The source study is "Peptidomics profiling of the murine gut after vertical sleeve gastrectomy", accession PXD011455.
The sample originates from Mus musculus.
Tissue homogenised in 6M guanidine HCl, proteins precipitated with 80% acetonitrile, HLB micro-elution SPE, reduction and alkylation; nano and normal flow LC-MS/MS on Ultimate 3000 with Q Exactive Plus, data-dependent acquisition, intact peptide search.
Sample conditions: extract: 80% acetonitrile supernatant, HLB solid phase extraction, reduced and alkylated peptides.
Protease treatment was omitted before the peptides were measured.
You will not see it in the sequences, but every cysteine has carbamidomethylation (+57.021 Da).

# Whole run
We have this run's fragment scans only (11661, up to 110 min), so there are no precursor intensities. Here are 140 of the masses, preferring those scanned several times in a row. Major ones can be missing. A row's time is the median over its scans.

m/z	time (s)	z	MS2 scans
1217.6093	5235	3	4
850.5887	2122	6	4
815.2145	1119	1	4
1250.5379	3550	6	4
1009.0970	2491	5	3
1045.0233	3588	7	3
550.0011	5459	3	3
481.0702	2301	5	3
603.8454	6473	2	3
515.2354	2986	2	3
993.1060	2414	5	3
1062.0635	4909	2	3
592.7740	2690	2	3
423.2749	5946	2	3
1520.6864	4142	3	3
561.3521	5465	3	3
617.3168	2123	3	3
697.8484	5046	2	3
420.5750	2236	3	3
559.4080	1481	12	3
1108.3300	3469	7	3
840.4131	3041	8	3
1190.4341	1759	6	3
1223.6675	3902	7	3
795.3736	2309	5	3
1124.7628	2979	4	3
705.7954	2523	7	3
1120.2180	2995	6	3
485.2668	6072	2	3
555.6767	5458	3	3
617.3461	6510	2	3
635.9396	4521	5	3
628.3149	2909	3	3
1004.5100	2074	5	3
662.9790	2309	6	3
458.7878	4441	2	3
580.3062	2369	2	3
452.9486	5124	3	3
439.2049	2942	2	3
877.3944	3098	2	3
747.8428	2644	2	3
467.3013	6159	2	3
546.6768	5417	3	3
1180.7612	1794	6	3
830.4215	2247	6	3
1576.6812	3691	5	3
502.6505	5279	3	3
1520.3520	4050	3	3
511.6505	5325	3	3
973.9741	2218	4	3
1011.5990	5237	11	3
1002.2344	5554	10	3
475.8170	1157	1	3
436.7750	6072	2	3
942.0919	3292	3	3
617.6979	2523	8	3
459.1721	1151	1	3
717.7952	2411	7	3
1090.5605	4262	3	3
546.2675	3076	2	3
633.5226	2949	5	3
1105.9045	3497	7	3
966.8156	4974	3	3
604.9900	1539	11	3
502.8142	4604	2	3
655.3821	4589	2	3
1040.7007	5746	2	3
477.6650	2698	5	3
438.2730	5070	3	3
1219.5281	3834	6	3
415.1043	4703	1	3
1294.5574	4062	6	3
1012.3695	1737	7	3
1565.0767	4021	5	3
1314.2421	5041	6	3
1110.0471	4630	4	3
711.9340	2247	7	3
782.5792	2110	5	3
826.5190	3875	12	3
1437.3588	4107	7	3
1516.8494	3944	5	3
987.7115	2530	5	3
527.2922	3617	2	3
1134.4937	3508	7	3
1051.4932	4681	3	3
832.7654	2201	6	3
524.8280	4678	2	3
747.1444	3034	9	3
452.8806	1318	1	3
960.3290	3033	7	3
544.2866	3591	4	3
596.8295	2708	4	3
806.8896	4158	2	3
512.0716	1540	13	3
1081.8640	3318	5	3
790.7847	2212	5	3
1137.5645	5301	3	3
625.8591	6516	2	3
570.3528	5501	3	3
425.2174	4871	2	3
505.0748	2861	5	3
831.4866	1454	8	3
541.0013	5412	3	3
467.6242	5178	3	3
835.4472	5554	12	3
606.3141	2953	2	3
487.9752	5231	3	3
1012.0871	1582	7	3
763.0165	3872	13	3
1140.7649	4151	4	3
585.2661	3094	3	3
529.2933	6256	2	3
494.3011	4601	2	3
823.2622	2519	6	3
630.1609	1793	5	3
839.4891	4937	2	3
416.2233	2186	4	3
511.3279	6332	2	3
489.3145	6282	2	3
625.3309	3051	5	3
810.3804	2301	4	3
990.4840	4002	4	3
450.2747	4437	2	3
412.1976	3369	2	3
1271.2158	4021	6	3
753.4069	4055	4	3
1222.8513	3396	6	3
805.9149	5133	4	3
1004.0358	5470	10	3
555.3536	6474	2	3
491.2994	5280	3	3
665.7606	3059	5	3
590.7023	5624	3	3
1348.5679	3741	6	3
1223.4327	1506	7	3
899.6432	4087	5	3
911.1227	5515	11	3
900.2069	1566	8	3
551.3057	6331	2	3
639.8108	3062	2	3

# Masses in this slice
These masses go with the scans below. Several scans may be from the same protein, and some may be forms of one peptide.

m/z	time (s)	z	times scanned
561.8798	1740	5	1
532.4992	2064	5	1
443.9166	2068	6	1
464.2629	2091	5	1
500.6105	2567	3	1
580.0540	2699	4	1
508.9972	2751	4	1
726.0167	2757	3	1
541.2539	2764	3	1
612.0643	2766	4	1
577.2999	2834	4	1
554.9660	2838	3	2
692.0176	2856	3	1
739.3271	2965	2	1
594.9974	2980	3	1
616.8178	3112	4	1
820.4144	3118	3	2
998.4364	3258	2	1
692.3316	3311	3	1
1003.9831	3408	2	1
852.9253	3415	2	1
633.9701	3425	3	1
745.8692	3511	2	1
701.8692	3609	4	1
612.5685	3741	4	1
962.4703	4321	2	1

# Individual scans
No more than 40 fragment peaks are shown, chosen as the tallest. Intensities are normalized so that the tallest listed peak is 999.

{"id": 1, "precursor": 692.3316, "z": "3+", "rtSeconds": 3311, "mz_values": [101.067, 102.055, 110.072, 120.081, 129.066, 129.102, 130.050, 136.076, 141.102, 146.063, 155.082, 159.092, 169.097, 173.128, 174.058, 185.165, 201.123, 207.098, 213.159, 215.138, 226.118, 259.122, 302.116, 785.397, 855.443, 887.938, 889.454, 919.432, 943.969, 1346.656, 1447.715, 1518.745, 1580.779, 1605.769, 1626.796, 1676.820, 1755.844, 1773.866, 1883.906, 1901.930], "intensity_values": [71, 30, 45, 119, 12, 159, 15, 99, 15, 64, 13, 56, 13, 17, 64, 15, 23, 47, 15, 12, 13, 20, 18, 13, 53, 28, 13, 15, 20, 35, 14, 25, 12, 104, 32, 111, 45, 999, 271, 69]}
Annotated peaks:
y6 855.44
y10 1447.72
y11 +A 1518.75
y12 +S 1605.77
y13 +A 1676.82
y14 +P 1773.87
y15 +Q 1901.93
b1 +[Acetyl]-M 174.06
b2 +Q 302.12
y14-H2O 1755.84
y15-H2O 1883.91
a1 146.06
internal PA-CO 141.10
internal PA 169.10
internal QP 226.12
immonium F 120.08
immonium Y 136.08
immonium W 159.09
Peptide call: [Acetyl]-MQPASAKWYDRRDYVF (probable)

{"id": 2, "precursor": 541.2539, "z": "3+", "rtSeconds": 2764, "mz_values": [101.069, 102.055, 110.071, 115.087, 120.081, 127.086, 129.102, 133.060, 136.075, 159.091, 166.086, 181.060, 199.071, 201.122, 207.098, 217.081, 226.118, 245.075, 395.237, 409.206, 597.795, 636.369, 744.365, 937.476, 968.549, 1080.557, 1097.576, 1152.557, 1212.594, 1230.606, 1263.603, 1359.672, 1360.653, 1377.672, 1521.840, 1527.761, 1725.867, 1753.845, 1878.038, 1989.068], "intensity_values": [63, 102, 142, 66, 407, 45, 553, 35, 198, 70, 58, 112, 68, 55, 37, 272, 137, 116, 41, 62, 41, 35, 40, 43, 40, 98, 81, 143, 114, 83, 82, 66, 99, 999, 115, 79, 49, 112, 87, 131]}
Annotated peaks:
y1 +F 166.09
y3 +KD 409.21
y5 +KV 636.37
y7 +WD 937.48
y9 +SQ 1152.56
y11 +PQ 1377.67
b2 +DE 245.08
y10-NH3 1263.60
y11-H2O 1359.67
y11-NH3 1360.65
a2 217.08
internal PQ 226.12
immonium Q 101.07
immonium E 102.06
immonium F 120.08
immonium W 159.09
Peptide call: DEPQSQWDKVKDF (confident)

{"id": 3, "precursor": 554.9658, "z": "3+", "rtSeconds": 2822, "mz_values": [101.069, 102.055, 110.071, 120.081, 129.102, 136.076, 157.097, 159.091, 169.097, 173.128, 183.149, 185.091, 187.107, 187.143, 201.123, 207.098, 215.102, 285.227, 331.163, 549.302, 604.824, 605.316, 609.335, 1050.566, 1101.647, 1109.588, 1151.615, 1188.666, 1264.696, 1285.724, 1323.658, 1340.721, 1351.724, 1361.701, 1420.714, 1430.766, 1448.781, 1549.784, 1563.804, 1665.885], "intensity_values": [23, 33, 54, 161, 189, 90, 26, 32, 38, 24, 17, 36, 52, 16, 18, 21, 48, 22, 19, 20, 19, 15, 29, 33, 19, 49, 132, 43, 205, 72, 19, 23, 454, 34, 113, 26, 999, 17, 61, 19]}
Annotated peaks:
y5 609.34
y9 1050.57
y10 +T 1151.62
y11 +L 1264.70
y12 +S 1351.72
y13 +P 1448.78
y14 +D 1563.80
b2 +VD 215.10
y13-H2O 1430.77
a2 187.11
internal PS-CO 157.10
internal SL-CO 173.13
internal PS 185.09
internal SL 201.12
immonium Y 136.08
Peptide call: VDPSLTVRADITGRY (confident)

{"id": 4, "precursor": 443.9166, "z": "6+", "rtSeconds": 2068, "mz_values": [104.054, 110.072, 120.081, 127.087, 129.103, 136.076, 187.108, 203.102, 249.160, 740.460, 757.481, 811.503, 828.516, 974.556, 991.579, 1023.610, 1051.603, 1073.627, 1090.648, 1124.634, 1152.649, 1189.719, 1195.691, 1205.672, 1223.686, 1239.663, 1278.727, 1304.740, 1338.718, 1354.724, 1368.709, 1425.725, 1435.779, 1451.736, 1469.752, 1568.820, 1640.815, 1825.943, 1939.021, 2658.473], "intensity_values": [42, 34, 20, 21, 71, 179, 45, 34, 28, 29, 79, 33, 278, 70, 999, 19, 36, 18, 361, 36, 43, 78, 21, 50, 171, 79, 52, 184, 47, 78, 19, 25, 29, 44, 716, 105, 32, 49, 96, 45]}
Annotated peaks:
y6 757.48
y7 +A 828.52
y8 +Y 991.58
y9 +V 1090.65
y10 +V 1189.72
y11 +D 1304.74
y12 +M 1435.78
b9 1051.60
b10 +T 1152.65
b11 +A 1223.69
b12 +M 1354.72
b13 +D 1469.75
b14 +V 1568.82
y8-NH3 974.56
y9-NH3 1073.63
b11-H2O 1205.67
b13-H2O 1451.74
a2 203.10
a9 1023.61
a11 1195.69
prec 2658.47
immonium M 104.05
immonium H 110.07
immonium Y 136.08
Peptide call: TEHAKRKTVTAMDVVYALKRQGR (probable)

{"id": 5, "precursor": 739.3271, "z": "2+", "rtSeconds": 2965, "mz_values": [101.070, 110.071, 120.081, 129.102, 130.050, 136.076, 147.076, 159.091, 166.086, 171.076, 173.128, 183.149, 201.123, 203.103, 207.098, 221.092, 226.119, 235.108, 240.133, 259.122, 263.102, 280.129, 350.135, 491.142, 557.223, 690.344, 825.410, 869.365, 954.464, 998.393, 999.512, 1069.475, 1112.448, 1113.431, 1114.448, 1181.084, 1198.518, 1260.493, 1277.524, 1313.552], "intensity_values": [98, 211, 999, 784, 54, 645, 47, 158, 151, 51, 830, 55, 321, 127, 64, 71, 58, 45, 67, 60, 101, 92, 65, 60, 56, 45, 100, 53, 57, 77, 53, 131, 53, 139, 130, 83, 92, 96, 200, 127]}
Annotated peaks:
y1 +F 166.09
y2 +N 280.13
y9 1114.45
y10 +Y 1277.52
b2 +SI 201.12
b7 825.41
b8 +E 954.46
b9 +D 1069.48
b10 +E 1198.52
y2-NH3 263.10
y10-NH3 1260.49
a2 173.13
internal YG 221.09
internal YGE 350.14
immonium F 120.08
immonium Y 136.08
Peptide call: SIYGEKFEDENF (confident)

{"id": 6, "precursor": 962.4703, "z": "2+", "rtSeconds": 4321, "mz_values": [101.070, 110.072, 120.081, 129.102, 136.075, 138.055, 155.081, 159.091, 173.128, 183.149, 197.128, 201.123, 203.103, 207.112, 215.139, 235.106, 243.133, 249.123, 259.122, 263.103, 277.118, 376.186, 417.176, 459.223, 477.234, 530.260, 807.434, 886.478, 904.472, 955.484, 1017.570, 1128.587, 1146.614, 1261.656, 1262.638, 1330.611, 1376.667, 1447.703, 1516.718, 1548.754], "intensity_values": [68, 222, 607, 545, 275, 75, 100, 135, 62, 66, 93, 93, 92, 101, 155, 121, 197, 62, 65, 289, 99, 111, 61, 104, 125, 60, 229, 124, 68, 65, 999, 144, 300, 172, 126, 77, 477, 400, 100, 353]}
Annotated peaks:
y7 807.43
y9 +PL 1017.57
y10 +E 1146.61
y12 +DD 1376.67
y13 +A 1447.70
y14 +T 1548.75
b2 +FD 263.10
b3 +I 376.19
b4 +T 477.23
b14 1516.72
y2-H2O 243.13
b4-H2O 459.22
b5-H2O 530.26
a2 235.11
internal IT-H2O 197.13
internal IT 215.14
internal FE-CO 249.12
internal FE 277.12
immonium F 120.08
Peptide call: FDITADDEPLGRVSFEL (confident)

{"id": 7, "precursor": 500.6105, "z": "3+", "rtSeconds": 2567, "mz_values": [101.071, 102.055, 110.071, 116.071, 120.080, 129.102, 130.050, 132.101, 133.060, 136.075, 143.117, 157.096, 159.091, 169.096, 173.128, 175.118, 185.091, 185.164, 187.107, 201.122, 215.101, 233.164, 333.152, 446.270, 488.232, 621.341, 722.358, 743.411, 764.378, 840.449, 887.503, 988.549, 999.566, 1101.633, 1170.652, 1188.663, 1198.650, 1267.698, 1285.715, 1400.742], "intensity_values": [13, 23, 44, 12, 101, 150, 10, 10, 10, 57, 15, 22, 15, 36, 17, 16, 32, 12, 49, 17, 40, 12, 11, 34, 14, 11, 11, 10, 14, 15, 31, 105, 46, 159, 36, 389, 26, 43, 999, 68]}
Relative to scan 3, the neutral mass is about 163.07 Da lighter. Shared peaks include scan 3's b2. Moved by the same mass: scan 3's y5 to 446.27 (y4 here), y9 to 887.50 (y8 here), y10 to 988.55 (y9 here), y11 to 1101.63 (y10 here), y12 to 1188.66 (y11 here).
Annotated peaks:
y1 +R 175.12
y4 +ITG 446.27
y8 887.50
y9 +T 988.55
y10 +L 1101.63
y11 +S 1188.66
y12 +P 1285.72
y13 +D 1400.74
b2 +VD 215.10
y11-H2O 1170.65
y12-H2O 1267.70
a2 187.11
internal PS-CO 157.10
internal SL-CO 173.13
internal PS 185.09
internal SL 201.12
Peptide call: VDPSLTVRADITGR (confident)

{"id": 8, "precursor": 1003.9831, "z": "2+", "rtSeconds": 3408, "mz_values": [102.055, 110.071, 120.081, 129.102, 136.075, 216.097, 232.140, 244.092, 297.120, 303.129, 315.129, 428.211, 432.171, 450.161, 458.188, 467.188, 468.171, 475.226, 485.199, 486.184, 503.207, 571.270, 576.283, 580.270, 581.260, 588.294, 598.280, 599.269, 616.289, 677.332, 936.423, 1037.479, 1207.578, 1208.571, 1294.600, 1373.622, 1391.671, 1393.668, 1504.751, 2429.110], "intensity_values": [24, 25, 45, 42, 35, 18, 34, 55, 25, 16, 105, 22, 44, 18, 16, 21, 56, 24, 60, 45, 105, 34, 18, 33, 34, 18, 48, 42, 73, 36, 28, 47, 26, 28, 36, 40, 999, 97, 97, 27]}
Annotated peaks:
y2 +GR 232.14
y5 +TGW 576.28
y6 +T 677.33
y8 +CV 936.42
y9 +T 1037.48
y11 +GL 1207.58
y12 +S 1294.60
y13 +P 1391.67
y14 +L 1504.75
b3 +STN 303.13
b4 +E 432.17
b5 +A 503.21
b6 +L 616.29
b5-H2O 485.20
b5-NH3 486.18
b6-H2O 598.28
b6-NH3 599.27
a6 588.29
internal TN 216.10
internal NE 244.09
internal NEA-H2O 297.12
internal NEA 315.13
internal NEAL 428.21
immonium E 102.06
y11 13C 1208.57
Peptide call: STNEALPSGLTCVTTGWGR (confident)

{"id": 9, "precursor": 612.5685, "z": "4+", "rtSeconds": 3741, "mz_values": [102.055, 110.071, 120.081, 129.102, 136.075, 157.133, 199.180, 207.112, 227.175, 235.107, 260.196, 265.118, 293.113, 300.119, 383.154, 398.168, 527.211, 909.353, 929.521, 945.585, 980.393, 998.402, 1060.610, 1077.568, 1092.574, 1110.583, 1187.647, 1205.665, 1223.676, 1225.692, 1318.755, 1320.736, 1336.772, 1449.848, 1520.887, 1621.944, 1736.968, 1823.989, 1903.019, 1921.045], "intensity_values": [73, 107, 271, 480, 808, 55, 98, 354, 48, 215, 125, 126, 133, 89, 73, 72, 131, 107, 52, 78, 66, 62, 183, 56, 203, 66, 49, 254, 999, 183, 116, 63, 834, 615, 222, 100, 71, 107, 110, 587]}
Annotated peaks:
y2 +KL 260.20
y8 945.59
y9 +D 1060.61
y10 +Y 1223.68
y11 +L 1336.77
y12 +L 1449.85
y13 +A 1520.89
y14 +T 1621.94
y15 +D 1736.97
y16 +S 1823.99
y17 +P 1921.05
b2 +YA 235.11
b3 +Y 398.17
b4 +E 527.21
b9 998.40
y10-H2O 1205.67
y11-H2O 1318.76
y17-H2O 1903.02
b8-H2O 909.35
b9-H2O 980.39
a2 207.11
internal LL-CO 199.18
internal LL 227.18
internal YE-CO 265.12
internal YE 293.11
internal PSD 300.12
immonium E 102.06
immonium Y 136.08
Peptide call: YAYEPSDTALLYDNMKKALKL (confident)

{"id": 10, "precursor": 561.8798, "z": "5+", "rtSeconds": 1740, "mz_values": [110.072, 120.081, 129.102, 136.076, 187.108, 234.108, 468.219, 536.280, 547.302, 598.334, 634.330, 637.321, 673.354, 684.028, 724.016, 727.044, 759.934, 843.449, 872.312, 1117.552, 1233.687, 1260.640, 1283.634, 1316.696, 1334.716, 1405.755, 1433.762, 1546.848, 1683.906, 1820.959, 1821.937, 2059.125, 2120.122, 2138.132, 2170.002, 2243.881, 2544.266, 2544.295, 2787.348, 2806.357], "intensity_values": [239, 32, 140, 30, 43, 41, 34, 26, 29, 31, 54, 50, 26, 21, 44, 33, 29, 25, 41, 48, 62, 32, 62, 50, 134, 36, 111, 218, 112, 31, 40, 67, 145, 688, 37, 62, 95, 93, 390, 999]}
Annotated peaks:
y2 +SQ 234.11
y4 +PH 468.22
y7 +DEC 872.31
y18 2170.00
y18(3+) 724.02
b12 1433.76
b13 +I 1546.85
b14 +H 1683.91
b15 +H 1820.96
b11-H2O 1316.70
immonium H 110.07
immonium Y 136.08
Peptide call: YRSKTSNRPLMVIHHLDECPHSQ (probable)

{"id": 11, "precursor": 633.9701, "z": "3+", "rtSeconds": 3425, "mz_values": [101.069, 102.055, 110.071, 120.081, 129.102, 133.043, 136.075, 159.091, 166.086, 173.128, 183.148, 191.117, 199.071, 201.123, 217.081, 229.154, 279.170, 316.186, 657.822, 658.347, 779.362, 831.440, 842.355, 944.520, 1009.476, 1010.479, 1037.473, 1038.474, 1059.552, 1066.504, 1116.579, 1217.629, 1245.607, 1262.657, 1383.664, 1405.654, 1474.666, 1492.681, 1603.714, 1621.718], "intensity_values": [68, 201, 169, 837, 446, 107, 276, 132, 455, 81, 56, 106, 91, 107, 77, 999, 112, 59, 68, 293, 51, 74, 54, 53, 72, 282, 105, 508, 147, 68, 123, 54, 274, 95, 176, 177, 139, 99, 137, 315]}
Annotated peaks:
y1 +F 166.09
y2 +I 279.17
b7 831.44
b8 +I 944.52
b9 +D 1059.55
b10 +G 1116.58
b11 +E 1245.61
b12 +C 1405.65
b13 +S 1492.68
b14 +E 1621.72
b13-H2O 1474.67
b14-H2O 1603.71
a2 191.12
a11 1217.63
internal TV-CO 173.13
internal SE-H2O 199.07
internal TV 201.12
internal SE 217.08
immonium E 102.06
immonium H 110.07
immonium F 120.08
immonium C(cam) 133.04
Peptide call: AFKFHTVIDGECSEIF (confident)

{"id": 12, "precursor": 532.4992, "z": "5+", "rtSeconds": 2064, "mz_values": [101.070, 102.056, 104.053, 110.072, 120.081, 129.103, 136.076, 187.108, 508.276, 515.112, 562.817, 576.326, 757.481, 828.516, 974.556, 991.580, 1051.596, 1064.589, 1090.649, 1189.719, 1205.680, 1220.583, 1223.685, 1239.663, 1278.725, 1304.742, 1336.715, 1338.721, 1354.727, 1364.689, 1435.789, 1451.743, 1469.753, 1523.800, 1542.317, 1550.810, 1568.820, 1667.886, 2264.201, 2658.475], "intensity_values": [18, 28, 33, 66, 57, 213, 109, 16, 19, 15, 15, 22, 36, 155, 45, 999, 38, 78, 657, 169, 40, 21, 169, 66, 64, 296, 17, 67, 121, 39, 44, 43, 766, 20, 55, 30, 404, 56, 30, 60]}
Same neutral mass as scan 4, in a different charge state and at about the same time. Recurring here: that scan's b14, y6, y7, y8, y9, y10, y11 and y12.
Annotated peaks:
y6 757.48
y7 +A 828.52
y8 +Y 991.58
y9 +V 1090.65
y10 +V 1189.72
y11 +D 1304.74
y12 +M 1435.79
b9 1051.60
b11 +TA 1223.69
b12 +M 1354.73
b13 +D 1469.75
b14 +V 1568.82
b15 +V 1667.89
y8-NH3 974.56
b11-H2O 1205.68
b12-H2O 1336.72
b13-H2O 1451.74
b14-H2O 1550.81
prec 2658.48
immonium Q 101.07
immonium E 102.06
immonium M 104.05
immonium H 110.07
immonium Y 136.08
Peptide call: TEHAKRKTVTAMDVVYALKRQGR (probable)

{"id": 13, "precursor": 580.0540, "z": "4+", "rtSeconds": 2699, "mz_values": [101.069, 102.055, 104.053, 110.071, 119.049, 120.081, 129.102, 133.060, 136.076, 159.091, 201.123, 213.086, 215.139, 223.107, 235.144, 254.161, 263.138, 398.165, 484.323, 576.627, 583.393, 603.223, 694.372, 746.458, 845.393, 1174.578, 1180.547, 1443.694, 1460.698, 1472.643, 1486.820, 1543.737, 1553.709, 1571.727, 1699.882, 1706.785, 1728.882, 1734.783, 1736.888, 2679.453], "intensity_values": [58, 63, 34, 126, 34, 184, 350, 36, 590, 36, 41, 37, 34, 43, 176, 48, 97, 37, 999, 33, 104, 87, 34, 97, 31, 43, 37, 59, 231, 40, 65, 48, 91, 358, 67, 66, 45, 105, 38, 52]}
Annotated peaks:
y4 484.32
y5 +V 583.39
y6 +Y 746.46
b2 +VY 263.14
b10 1174.58
b13 +PDG 1443.69
b14 +Q 1571.73
b15 +Y 1734.78
b14-H2O 1553.71
a2 235.14
a14 1543.74
internal LS 201.12
internal PD 213.09
internal PR 254.16
internal PDGQ 398.17
immonium Q 101.07
immonium E 102.06
immonium H 110.07
immonium Y 136.08
Peptide call: VYETTDKHLSPDGQYVPRIV (probable)

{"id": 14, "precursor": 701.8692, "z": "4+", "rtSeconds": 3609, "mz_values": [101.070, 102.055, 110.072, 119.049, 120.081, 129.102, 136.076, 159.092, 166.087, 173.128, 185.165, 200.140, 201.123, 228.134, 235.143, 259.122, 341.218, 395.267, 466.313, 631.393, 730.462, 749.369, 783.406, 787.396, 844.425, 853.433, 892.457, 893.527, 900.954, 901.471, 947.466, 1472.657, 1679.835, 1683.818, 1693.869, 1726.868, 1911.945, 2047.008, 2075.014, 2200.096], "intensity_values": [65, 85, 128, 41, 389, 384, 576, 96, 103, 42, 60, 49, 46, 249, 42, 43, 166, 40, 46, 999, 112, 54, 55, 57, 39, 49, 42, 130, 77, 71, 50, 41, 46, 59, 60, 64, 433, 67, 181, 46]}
Annotated peaks:
y1 +F 166.09
y5 631.39
y6 +V 730.46
y7 +Y 893.53
b2 +LN 228.13
b3 +L 341.22
b15 1726.87
b16(2+) +G 892.46
b17 +Q 1911.95
b18 +Y 2075.01
b17-H2O(2+) 947.47
a2 200.14
a18 2047.01
internal LS-CO 173.13
internal LS 201.12
internal VPRI 466.31
immonium Q 101.07
immonium E 102.06
immonium H 110.07
immonium F 120.08
immonium Y 136.08
Peptide call: LNLVYETTDKHLSPDGQYVPRIVF (probable)

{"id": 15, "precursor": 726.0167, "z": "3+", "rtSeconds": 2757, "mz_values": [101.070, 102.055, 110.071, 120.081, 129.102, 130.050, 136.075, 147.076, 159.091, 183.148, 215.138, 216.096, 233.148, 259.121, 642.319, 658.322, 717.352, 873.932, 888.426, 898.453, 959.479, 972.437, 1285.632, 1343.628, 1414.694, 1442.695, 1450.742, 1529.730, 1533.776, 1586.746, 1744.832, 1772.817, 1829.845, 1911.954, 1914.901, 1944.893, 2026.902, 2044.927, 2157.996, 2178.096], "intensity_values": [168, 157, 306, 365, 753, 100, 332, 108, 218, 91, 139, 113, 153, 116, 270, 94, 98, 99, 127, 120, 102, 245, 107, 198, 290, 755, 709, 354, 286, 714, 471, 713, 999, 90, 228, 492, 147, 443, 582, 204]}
Annotated peaks:
y2 +TL 233.15
b12 1343.63
b13 +V 1442.70
b14 +S 1529.73
b15 +G 1586.75
b16 +W 1772.82
b17 +G 1829.85
b18(2+) +N 972.44
b19 +T 2044.93
y2-H2O 215.14
b19-H2O 2026.90
a13 1414.69
a16 1744.83
internal NT 216.10
immonium W 159.09
Peptide call: PRSCPSAGTRCLVSGWGNTL (probable)

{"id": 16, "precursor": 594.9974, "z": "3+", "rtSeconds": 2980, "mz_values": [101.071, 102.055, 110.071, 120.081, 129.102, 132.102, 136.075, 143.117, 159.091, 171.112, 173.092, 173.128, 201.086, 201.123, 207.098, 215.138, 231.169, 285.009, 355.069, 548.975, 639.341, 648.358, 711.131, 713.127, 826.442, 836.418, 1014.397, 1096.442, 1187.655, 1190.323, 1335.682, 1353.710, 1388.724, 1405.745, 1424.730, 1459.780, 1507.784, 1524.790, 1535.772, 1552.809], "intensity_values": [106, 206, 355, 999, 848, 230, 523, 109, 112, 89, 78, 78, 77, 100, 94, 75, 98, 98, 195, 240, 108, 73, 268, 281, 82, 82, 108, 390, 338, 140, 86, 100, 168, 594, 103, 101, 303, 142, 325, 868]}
Annotated peaks:
y1 +L 132.10
y2 +V 231.17
b2 +AE 201.09
b7 836.42
b11(2+) 639.34
b12 +Q 1405.75
b13 +F 1552.81
b14(2+) +V 826.44
b12-NH3 1388.72
b13-NH3 1535.77
a2 173.09
immonium Q 101.07
immonium E 102.06
immonium H 110.07
immonium F 120.08
Peptide call: AEHKEIQKLAEQFVL (probable)

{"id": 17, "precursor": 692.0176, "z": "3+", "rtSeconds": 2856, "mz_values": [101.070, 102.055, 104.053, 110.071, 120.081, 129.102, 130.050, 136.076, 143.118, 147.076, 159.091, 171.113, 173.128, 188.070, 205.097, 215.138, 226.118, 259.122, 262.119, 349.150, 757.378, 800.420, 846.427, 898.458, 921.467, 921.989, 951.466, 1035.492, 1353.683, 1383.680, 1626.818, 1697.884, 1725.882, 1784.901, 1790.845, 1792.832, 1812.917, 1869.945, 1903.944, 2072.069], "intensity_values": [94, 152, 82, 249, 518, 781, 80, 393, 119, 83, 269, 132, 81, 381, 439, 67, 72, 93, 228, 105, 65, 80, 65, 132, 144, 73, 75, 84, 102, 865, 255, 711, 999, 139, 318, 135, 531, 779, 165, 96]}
Annotated peaks:
y1 +W 205.10
y2 +G 262.12
y3 +S 349.15
y9 1035.49
y16 1790.85
y17 +L 1903.94
b2 +VA 171.11
b14(2+) 757.38
b15 +L 1626.82
b16 +V 1725.88
b17 +S 1812.92
b18 +G 1869.95
b9-NH3 951.47
b17-NH3(2+) 898.46
a2 143.12
a16 1697.88
immonium W 159.09
Peptide call: VALPRSCPSAGTRCLVSGW (confident)

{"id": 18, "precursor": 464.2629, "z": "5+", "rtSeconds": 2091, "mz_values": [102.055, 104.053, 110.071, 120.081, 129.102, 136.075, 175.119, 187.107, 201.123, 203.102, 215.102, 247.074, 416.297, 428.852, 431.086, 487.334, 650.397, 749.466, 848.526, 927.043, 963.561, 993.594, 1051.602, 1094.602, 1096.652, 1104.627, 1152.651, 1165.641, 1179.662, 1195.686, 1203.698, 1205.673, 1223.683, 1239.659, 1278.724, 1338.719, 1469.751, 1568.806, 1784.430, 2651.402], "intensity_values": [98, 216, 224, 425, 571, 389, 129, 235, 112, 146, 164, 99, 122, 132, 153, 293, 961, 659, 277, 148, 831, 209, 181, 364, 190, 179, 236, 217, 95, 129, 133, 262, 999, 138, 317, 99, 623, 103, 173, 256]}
Compared with scan 4, this peptide measures about 341.18 Da lighter. Shared peaks include scan 4's b9, b10, b11, b13 and b14. Shifted by that mass: scan 4's y6 to 416.30 (y3 here), y7 to 487.33 (y4 here), y8 to 650.40 (y5 here), y9 to 749.47 (y6 here), y10 to 848.53 (y7 here).
Annotated peaks:
y1 +R 175.12
y3 +LK 416.30
y4 +A 487.33
y5 +Y 650.40
y6 +V 749.47
y7 +V 848.53
y8 +D 963.56
y9 +M 1094.60
y10 +A 1165.64
b9 1051.60
b10 +T 1152.65
b11 +A 1223.68
b13 +MD 1469.75
b14 +V 1568.81
b11-H2O 1205.67
a2 203.10
a11 1195.69
internal DV-CO 187.11
internal TV 201.12
internal DV 215.10
internal MD 247.07
immonium E 102.06
immonium M 104.05
immonium H 110.07
immonium Y 136.08
Peptide call: TEHAKRKTVTAMDVVYALKR (confident)

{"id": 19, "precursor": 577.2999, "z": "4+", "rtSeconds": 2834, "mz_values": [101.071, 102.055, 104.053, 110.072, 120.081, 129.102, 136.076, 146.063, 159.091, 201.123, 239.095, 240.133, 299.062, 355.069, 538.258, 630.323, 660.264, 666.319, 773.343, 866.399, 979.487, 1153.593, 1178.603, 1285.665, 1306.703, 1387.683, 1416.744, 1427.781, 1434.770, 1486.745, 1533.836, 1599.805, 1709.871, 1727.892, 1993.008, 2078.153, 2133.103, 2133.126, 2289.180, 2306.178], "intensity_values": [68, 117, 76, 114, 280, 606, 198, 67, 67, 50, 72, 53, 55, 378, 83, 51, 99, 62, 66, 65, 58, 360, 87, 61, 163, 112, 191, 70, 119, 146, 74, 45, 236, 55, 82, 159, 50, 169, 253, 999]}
Annotated peaks:
y4 538.26
y5 +Q 666.32
y7 +AE 866.40
y8 +L 979.49
y10 +AK 1178.60
y11 +K 1306.70
y12 +Q 1434.77
y13 +V 1533.84
y18 2133.13
b5 660.26
b6 +L 773.34
y12-H2O 1416.74
a1 146.06
prec(2+) 1153.59
prec 2306.18
immonium Q 101.07
immonium E 102.06
immonium M 104.05
immonium Y 136.08
Peptide call: [Acetyl]-MDKNELVQKAKLAEQAERY (confident)

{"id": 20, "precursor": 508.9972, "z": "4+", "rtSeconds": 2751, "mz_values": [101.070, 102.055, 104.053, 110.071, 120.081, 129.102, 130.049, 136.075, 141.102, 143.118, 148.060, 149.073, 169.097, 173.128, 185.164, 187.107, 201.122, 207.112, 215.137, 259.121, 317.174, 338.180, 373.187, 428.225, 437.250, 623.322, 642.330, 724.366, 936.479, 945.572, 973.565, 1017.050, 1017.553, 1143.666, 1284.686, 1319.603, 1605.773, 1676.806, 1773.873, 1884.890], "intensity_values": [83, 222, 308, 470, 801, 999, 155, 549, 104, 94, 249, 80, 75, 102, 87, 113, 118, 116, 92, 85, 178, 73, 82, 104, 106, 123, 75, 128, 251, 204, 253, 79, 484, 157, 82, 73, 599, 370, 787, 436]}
Annotated peaks:
y3 +YVF 428.23
y9 1319.60
y10(2+) +K 724.37
y13 +ASA 1676.81
y14 +P 1773.87
b13 1605.77
y15-NH3 1884.89
internal PA-CO 141.10
internal PA 169.10
immonium M 104.05
immonium F 120.08
immonium Y 136.08
Peptide call: MQPASAKWYDRRDYVF (possible); or TLDCAQAAFISYDKMVIS (unlikely)

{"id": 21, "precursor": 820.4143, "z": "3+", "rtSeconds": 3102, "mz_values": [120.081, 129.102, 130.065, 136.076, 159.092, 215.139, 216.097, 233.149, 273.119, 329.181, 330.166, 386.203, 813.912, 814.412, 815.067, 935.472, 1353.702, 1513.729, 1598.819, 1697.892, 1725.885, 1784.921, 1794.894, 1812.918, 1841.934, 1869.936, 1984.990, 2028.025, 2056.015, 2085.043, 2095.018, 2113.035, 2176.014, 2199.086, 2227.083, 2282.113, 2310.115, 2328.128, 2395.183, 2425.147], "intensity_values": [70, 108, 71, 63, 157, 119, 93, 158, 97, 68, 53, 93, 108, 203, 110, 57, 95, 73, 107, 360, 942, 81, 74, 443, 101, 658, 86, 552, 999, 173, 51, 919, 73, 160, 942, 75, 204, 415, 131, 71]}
Compared with scan 15, the neutral mass is about 283.19 Da heavier. The peaks in common include scan 15's y2. Shifted by that mass: that scan's b13 to 1725.89 (b16 here), b14 to 1812.92 (b17 here), b15 to 1869.94 (b18 here), b16 to 2056.02 (b19 here), b17 to 2113.04 (b20 here).
Annotated peaks:
y2 +TL 233.15
b13 1353.70
b14 +C 1513.73
b15(2+) +L 813.91
b16 +V 1725.89
b17 +S 1812.92
b18 +G 1869.94
b18(2+) 935.47
b19 +W 2056.02
b20 +G 2113.04
b21 +N 2227.08
b22 +T 2328.13
y2-H2O 215.14
y3-H2O 329.18
y3-NH3 330.17
y4-H2O 386.20
b17-H2O 1794.89
b20-H2O 2095.02
b22-H2O 2310.12
a16 1697.89
a17 1784.92
a18 1841.93
a19 2028.03
a20 2085.04
a21 2199.09
prec-H2O(3+) 814.41
internal NT 216.10
internal GNT 273.12
immonium W 159.09
Peptide call: VALPRSCPSAGTRCLVSGWGNTL (confident)

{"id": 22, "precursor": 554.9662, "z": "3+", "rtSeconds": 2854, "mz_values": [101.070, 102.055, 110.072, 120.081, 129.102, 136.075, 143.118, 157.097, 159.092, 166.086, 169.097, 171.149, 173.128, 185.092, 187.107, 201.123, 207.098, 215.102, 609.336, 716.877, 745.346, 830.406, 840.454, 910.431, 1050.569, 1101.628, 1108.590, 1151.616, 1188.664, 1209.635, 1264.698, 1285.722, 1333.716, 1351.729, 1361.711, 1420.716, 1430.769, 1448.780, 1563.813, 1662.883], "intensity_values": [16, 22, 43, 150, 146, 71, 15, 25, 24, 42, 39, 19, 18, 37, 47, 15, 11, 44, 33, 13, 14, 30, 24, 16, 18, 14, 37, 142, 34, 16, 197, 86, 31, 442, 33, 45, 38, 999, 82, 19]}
Same precursor as scan 3. Recurring here: that scan's b2, y5, y9, y10, y11, y12, y13 and y14.
Annotated peaks:
y5 609.34
y9 1050.57
y10 +T 1151.62
y11 +L 1264.70
y12 +S 1351.73
y13 +P 1448.78
y14 +D 1563.81
b2 +VD 215.10
y12-H2O 1333.72
y13-H2O 1430.77
a2 187.11
prec 1662.88
internal PS-CO 157.10
internal SL-CO 173.13
internal PS 185.09
internal SL 201.12
immonium Y 136.08
Peptide call: VDPSLTVRADITGRY (confident)

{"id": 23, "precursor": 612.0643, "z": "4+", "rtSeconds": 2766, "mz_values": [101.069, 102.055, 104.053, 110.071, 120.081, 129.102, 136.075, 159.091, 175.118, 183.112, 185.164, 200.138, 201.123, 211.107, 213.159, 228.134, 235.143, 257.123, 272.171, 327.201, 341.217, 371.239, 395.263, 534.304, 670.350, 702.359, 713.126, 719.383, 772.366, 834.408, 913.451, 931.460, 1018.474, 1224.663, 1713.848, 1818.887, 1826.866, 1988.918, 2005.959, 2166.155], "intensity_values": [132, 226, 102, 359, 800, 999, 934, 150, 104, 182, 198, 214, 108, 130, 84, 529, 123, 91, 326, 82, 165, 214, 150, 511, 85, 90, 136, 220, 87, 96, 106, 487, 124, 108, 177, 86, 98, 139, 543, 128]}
Against scan 14, the neutral mass is about 359.22 Da lighter. Shared peaks include scan 14's b2 and b3. Moved by the same mass: scan 14's y5 to 272.17 (y2 here), y6 to 371.24 (y3 here), y7 to 534.30 (y4 here).
Annotated peaks:
y1 +R 175.12
y2 +P 272.17
y3 +V 371.24
y4 +Y 534.30
y6 +GQ 719.38
y7 +D 834.41
y8 +P 931.46
y15 1713.85
y17 +YE 2005.96
b2 +LN 228.13
b3 +L 341.22
y8-H2O 913.45
y17-NH3 1988.92
b2-NH3 211.11
a2 200.14
internal LS-H2O 183.11
internal LV-CO 185.16
internal LS 201.12
internal LV 213.16
internal NLV 327.20
immonium Q 101.07
immonium E 102.06
immonium H 110.07
immonium Y 136.08
Peptide call: LNLVYETTDKHLSPDGQYVPR (confident)

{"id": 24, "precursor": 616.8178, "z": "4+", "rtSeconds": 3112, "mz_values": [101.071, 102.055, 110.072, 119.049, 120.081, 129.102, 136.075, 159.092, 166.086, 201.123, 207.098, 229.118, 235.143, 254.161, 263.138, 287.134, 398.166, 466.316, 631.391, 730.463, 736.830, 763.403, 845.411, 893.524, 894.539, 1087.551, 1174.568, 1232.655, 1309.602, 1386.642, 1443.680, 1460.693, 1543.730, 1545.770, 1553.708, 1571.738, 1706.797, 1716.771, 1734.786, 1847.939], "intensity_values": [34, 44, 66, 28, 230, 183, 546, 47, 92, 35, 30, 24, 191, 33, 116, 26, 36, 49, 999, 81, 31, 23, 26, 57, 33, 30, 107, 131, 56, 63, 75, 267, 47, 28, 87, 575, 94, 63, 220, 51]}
Compared with scan 13, this peptide measures about 147.06 Da heavier. Shared peaks include scan 13's b2, b10, b13, b14 and b15. Moved by the same mass: that scan's y4 to 631.39 (y5 here), y5 to 730.46 (y6 here), y6 to 893.52 (y7 here).
Annotated peaks:
y1 +F 166.09
y5 631.39
y6 +V 730.46
y7 +Y 893.52
b2 +VY 263.14
b9 1087.55
b10 +S 1174.57
b12 +PD 1386.64
b13 +G 1443.68
b14 +Q 1571.74
b15 +Y 1734.79
b14-H2O 1553.71
b15-H2O 1716.77
a2 235.14
a14 1543.73
a15 1706.80
internal LS 201.12
internal PR 254.16
internal PDGQ 398.17
internal VPRI 466.32
immonium Q 101.07
immonium E 102.06
immonium H 110.07
immonium F 120.08
immonium Y 136.08
Peptide call: VYETTDKHLSPDGQYVPRIVF (probable)

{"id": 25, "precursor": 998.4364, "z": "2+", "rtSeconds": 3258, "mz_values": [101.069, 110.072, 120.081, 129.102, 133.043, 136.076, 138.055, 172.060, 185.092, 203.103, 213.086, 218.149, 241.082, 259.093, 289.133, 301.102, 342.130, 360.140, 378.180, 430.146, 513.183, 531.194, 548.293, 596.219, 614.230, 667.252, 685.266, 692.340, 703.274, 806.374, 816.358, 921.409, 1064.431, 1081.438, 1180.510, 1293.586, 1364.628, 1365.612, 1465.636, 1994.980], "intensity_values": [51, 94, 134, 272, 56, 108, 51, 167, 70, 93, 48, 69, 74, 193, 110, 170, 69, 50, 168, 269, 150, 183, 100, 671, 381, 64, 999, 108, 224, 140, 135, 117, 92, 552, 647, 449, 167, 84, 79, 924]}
Annotated peaks: nothing assigned
Peptide call: not identified

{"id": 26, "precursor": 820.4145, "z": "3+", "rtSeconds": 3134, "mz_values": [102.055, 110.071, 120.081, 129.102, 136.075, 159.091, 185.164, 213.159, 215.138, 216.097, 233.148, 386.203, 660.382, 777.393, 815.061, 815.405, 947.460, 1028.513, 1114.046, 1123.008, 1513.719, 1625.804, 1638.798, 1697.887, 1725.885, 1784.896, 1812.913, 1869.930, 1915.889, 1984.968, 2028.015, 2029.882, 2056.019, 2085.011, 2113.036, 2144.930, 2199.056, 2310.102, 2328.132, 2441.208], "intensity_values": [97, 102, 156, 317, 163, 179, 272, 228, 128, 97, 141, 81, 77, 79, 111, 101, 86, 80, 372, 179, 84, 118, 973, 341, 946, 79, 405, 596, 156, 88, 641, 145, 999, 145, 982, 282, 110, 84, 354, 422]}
Same precursor as scan 21. The peaks in common include that scan's b14, b16, b17, b18, b19, b20, b22 and y2.
Annotated peaks:
y2 +TL 233.15
b14 1513.72
b16 +LV 1725.89
b17 +S 1812.91
b18 +G 1869.93
b19 +W 2056.02
b19(2+) 1028.51
b20 +G 2113.04
b21(2+) +N 1114.05
b22 +T 2328.13
y2-H2O 215.14
y4-H2O 386.20
y8-H2O 815.41
b22-H2O 2310.10
a16 1697.89
a19 2028.02
internal LV-CO 185.16
internal LV 213.16
internal NT 216.10
immonium W 159.09
Peptide call: VALPRSCPSAGTRCLVSGWGNTL (probable)

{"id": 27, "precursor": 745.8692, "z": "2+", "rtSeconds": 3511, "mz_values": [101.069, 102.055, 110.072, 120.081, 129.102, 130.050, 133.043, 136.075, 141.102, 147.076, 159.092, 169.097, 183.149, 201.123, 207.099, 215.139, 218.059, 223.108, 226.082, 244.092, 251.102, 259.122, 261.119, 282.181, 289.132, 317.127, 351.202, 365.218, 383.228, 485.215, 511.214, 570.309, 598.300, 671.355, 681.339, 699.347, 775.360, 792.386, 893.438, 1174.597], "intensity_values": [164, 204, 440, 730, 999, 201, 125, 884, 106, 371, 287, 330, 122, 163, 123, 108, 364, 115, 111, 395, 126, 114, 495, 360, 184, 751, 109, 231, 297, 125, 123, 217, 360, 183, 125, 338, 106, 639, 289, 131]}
Annotated peaks:
y1 +Q 147.08
y2 +N 261.12
y4 +SY 511.21
y7 +PAL 792.39
y8 +T 893.44
y11 +PAI 1174.60
b2 +CG 218.06
b3 +V 317.13
b5 +PA 485.22
b6 +I 598.30
b7 +T 699.35
y1-NH3 130.05
y2-NH3 244.09
y7-NH3 775.36
b7-H2O 681.34
a1 133.04
a3 289.13
a6 570.31
a7 671.36
internal PA-CO 141.10
internal PA 169.10
internal LS 201.12
internal IT 215.14
internal SY-CO 223.11
internal SY 251.10
internal PAI 282.18
internal PAIT 383.23
immonium Q 101.07
immonium Y 136.08
Peptide call: CGVPAITPALSYNQ (confident)

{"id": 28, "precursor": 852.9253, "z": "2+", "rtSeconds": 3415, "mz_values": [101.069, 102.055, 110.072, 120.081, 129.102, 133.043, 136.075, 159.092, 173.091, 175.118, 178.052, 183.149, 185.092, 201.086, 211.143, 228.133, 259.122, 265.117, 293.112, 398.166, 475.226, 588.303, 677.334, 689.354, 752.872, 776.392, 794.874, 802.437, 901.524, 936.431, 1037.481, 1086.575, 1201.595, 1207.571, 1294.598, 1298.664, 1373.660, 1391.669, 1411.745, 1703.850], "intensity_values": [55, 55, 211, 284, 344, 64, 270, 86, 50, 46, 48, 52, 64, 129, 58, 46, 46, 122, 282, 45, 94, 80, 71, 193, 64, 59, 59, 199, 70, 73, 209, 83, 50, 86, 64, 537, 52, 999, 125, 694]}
Against scan 8, this peptide measures about 302.12 Da lighter. Shared peaks include scan 8's y6, y8, y9, y11 and y13. Shifted by that mass: that scan's b5 to 201.09 (b2 here).
Annotated peaks:
y1 +R 175.12
y6 677.33
y8 +CV 936.43
y9 +T 1037.48
y11 +GL 1207.57
y13 +PS 1391.67
y14(2+) +L 752.87
b2 +EA 201.09
y13-H2O 1373.66
a1 102.06
a2 173.09
immonium C(cam) 133.04
immonium W 159.09
Peptide call: EALPSGLTCVTTGWGR (confident)

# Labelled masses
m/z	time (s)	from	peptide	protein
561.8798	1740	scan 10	YRSKTSNRPLMVIHHLDECPHSQ	Agr2
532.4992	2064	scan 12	TEHAKRKTVTAMDVVYALKRQGR	H4c1
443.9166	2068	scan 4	TEHAKRKTVTAMDVVYALKRQGR	H4c1
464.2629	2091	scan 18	TEHAKRKTVTAMDVVYALKR	H4c1
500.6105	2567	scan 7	VDPSLTVRADITGR	Agr2 (or a close relative)
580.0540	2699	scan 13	VYETTDKHLSPDGQYVPRIV	Agr2
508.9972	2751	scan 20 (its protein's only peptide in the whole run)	MQPASAKWYDRRDYVF (uncertain)	Ptges3, if the peptide is right (rests on one peptide)
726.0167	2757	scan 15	PRSCPSAGTRCLVSGWGNTL	Prss3b
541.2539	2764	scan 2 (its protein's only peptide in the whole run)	DEPQSQWDKVKDF	Apoa1 (rests on one peptide)
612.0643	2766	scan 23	LNLVYETTDKHLSPDGQYVPR	Agr2
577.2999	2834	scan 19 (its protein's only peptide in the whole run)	[Acetyl]-MDKNELVQKAKLAEQAERY	Ywhaz (rests on one peptide)
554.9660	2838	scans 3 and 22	VDPSLTVRADITGRY	Agr2 (or a close relative)
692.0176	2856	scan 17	VALPRSCPSAGTRCLVSGW	Prss3b
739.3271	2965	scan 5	SIYGEKFEDENF	Ppia (or a close relative)
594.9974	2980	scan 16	AEHKEIQKLAEQFVL	Agr2
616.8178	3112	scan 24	VYETTDKHLSPDGQYVPRIVF	Agr2
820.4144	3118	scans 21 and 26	VALPRSCPSAGTRCLVSGWGNTL	Prss3b
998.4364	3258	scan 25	unknown	-
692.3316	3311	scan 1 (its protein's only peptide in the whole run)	[Acetyl]-MQPASAKWYDRRDYVF	Ptges3 (rests on one peptide)
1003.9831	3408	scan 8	STNEALPSGLTCVTTGWGR	Ctrl
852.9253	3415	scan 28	EALPSGLTCVTTGWGR	Ctrl
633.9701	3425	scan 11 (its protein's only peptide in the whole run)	AFKFHTVIDGECSEIF	Mup4 (rests on one peptide)
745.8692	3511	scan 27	CGVPAITPALSYNQ	Ctrl
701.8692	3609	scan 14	LNLVYETTDKHLSPDGQYVPRIVF	Agr2
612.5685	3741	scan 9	YAYEPSDTALLYDNMKKALKL	Agr2
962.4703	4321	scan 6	FDITADDEPLGRVSFEL	Ppia

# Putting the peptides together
- Scans 3, 7, 9, 10, 13, 14, 16, 22, 23 and 24: 9 peptides of Anterior gradient protein 2 homolog (Agr2, O88312). These scans cover residues 63-85, 92-145 and 150-170 of its 175 residues. 2 of the peptides could also come from a close relative.
- Scans 4, 12 and 18: 2 peptides of Histone H4 (H4c1, P62806). These scans cover residues 74-96 of its 103 residues.
- Scans 5 and 6: 2 peptides of Peptidyl-prolyl cis-trans isomerase A (Ppia, P17742). These scans cover residues 8-24 and 77-88 of its 164 residues. 1 of the peptides could also come from a close relative.
- Scans 8, 27 and 28: 3 peptides of Chymopasin (Ctrl, Q9ER05). These scans cover residues 19-32 and 144-162 of its 264 residues.
- Scans 15, 17, 21 and 26: 3 peptides of trypsin (Prss3b, Q9CPN9). These scans cover residues 127-149 of its 247 residues.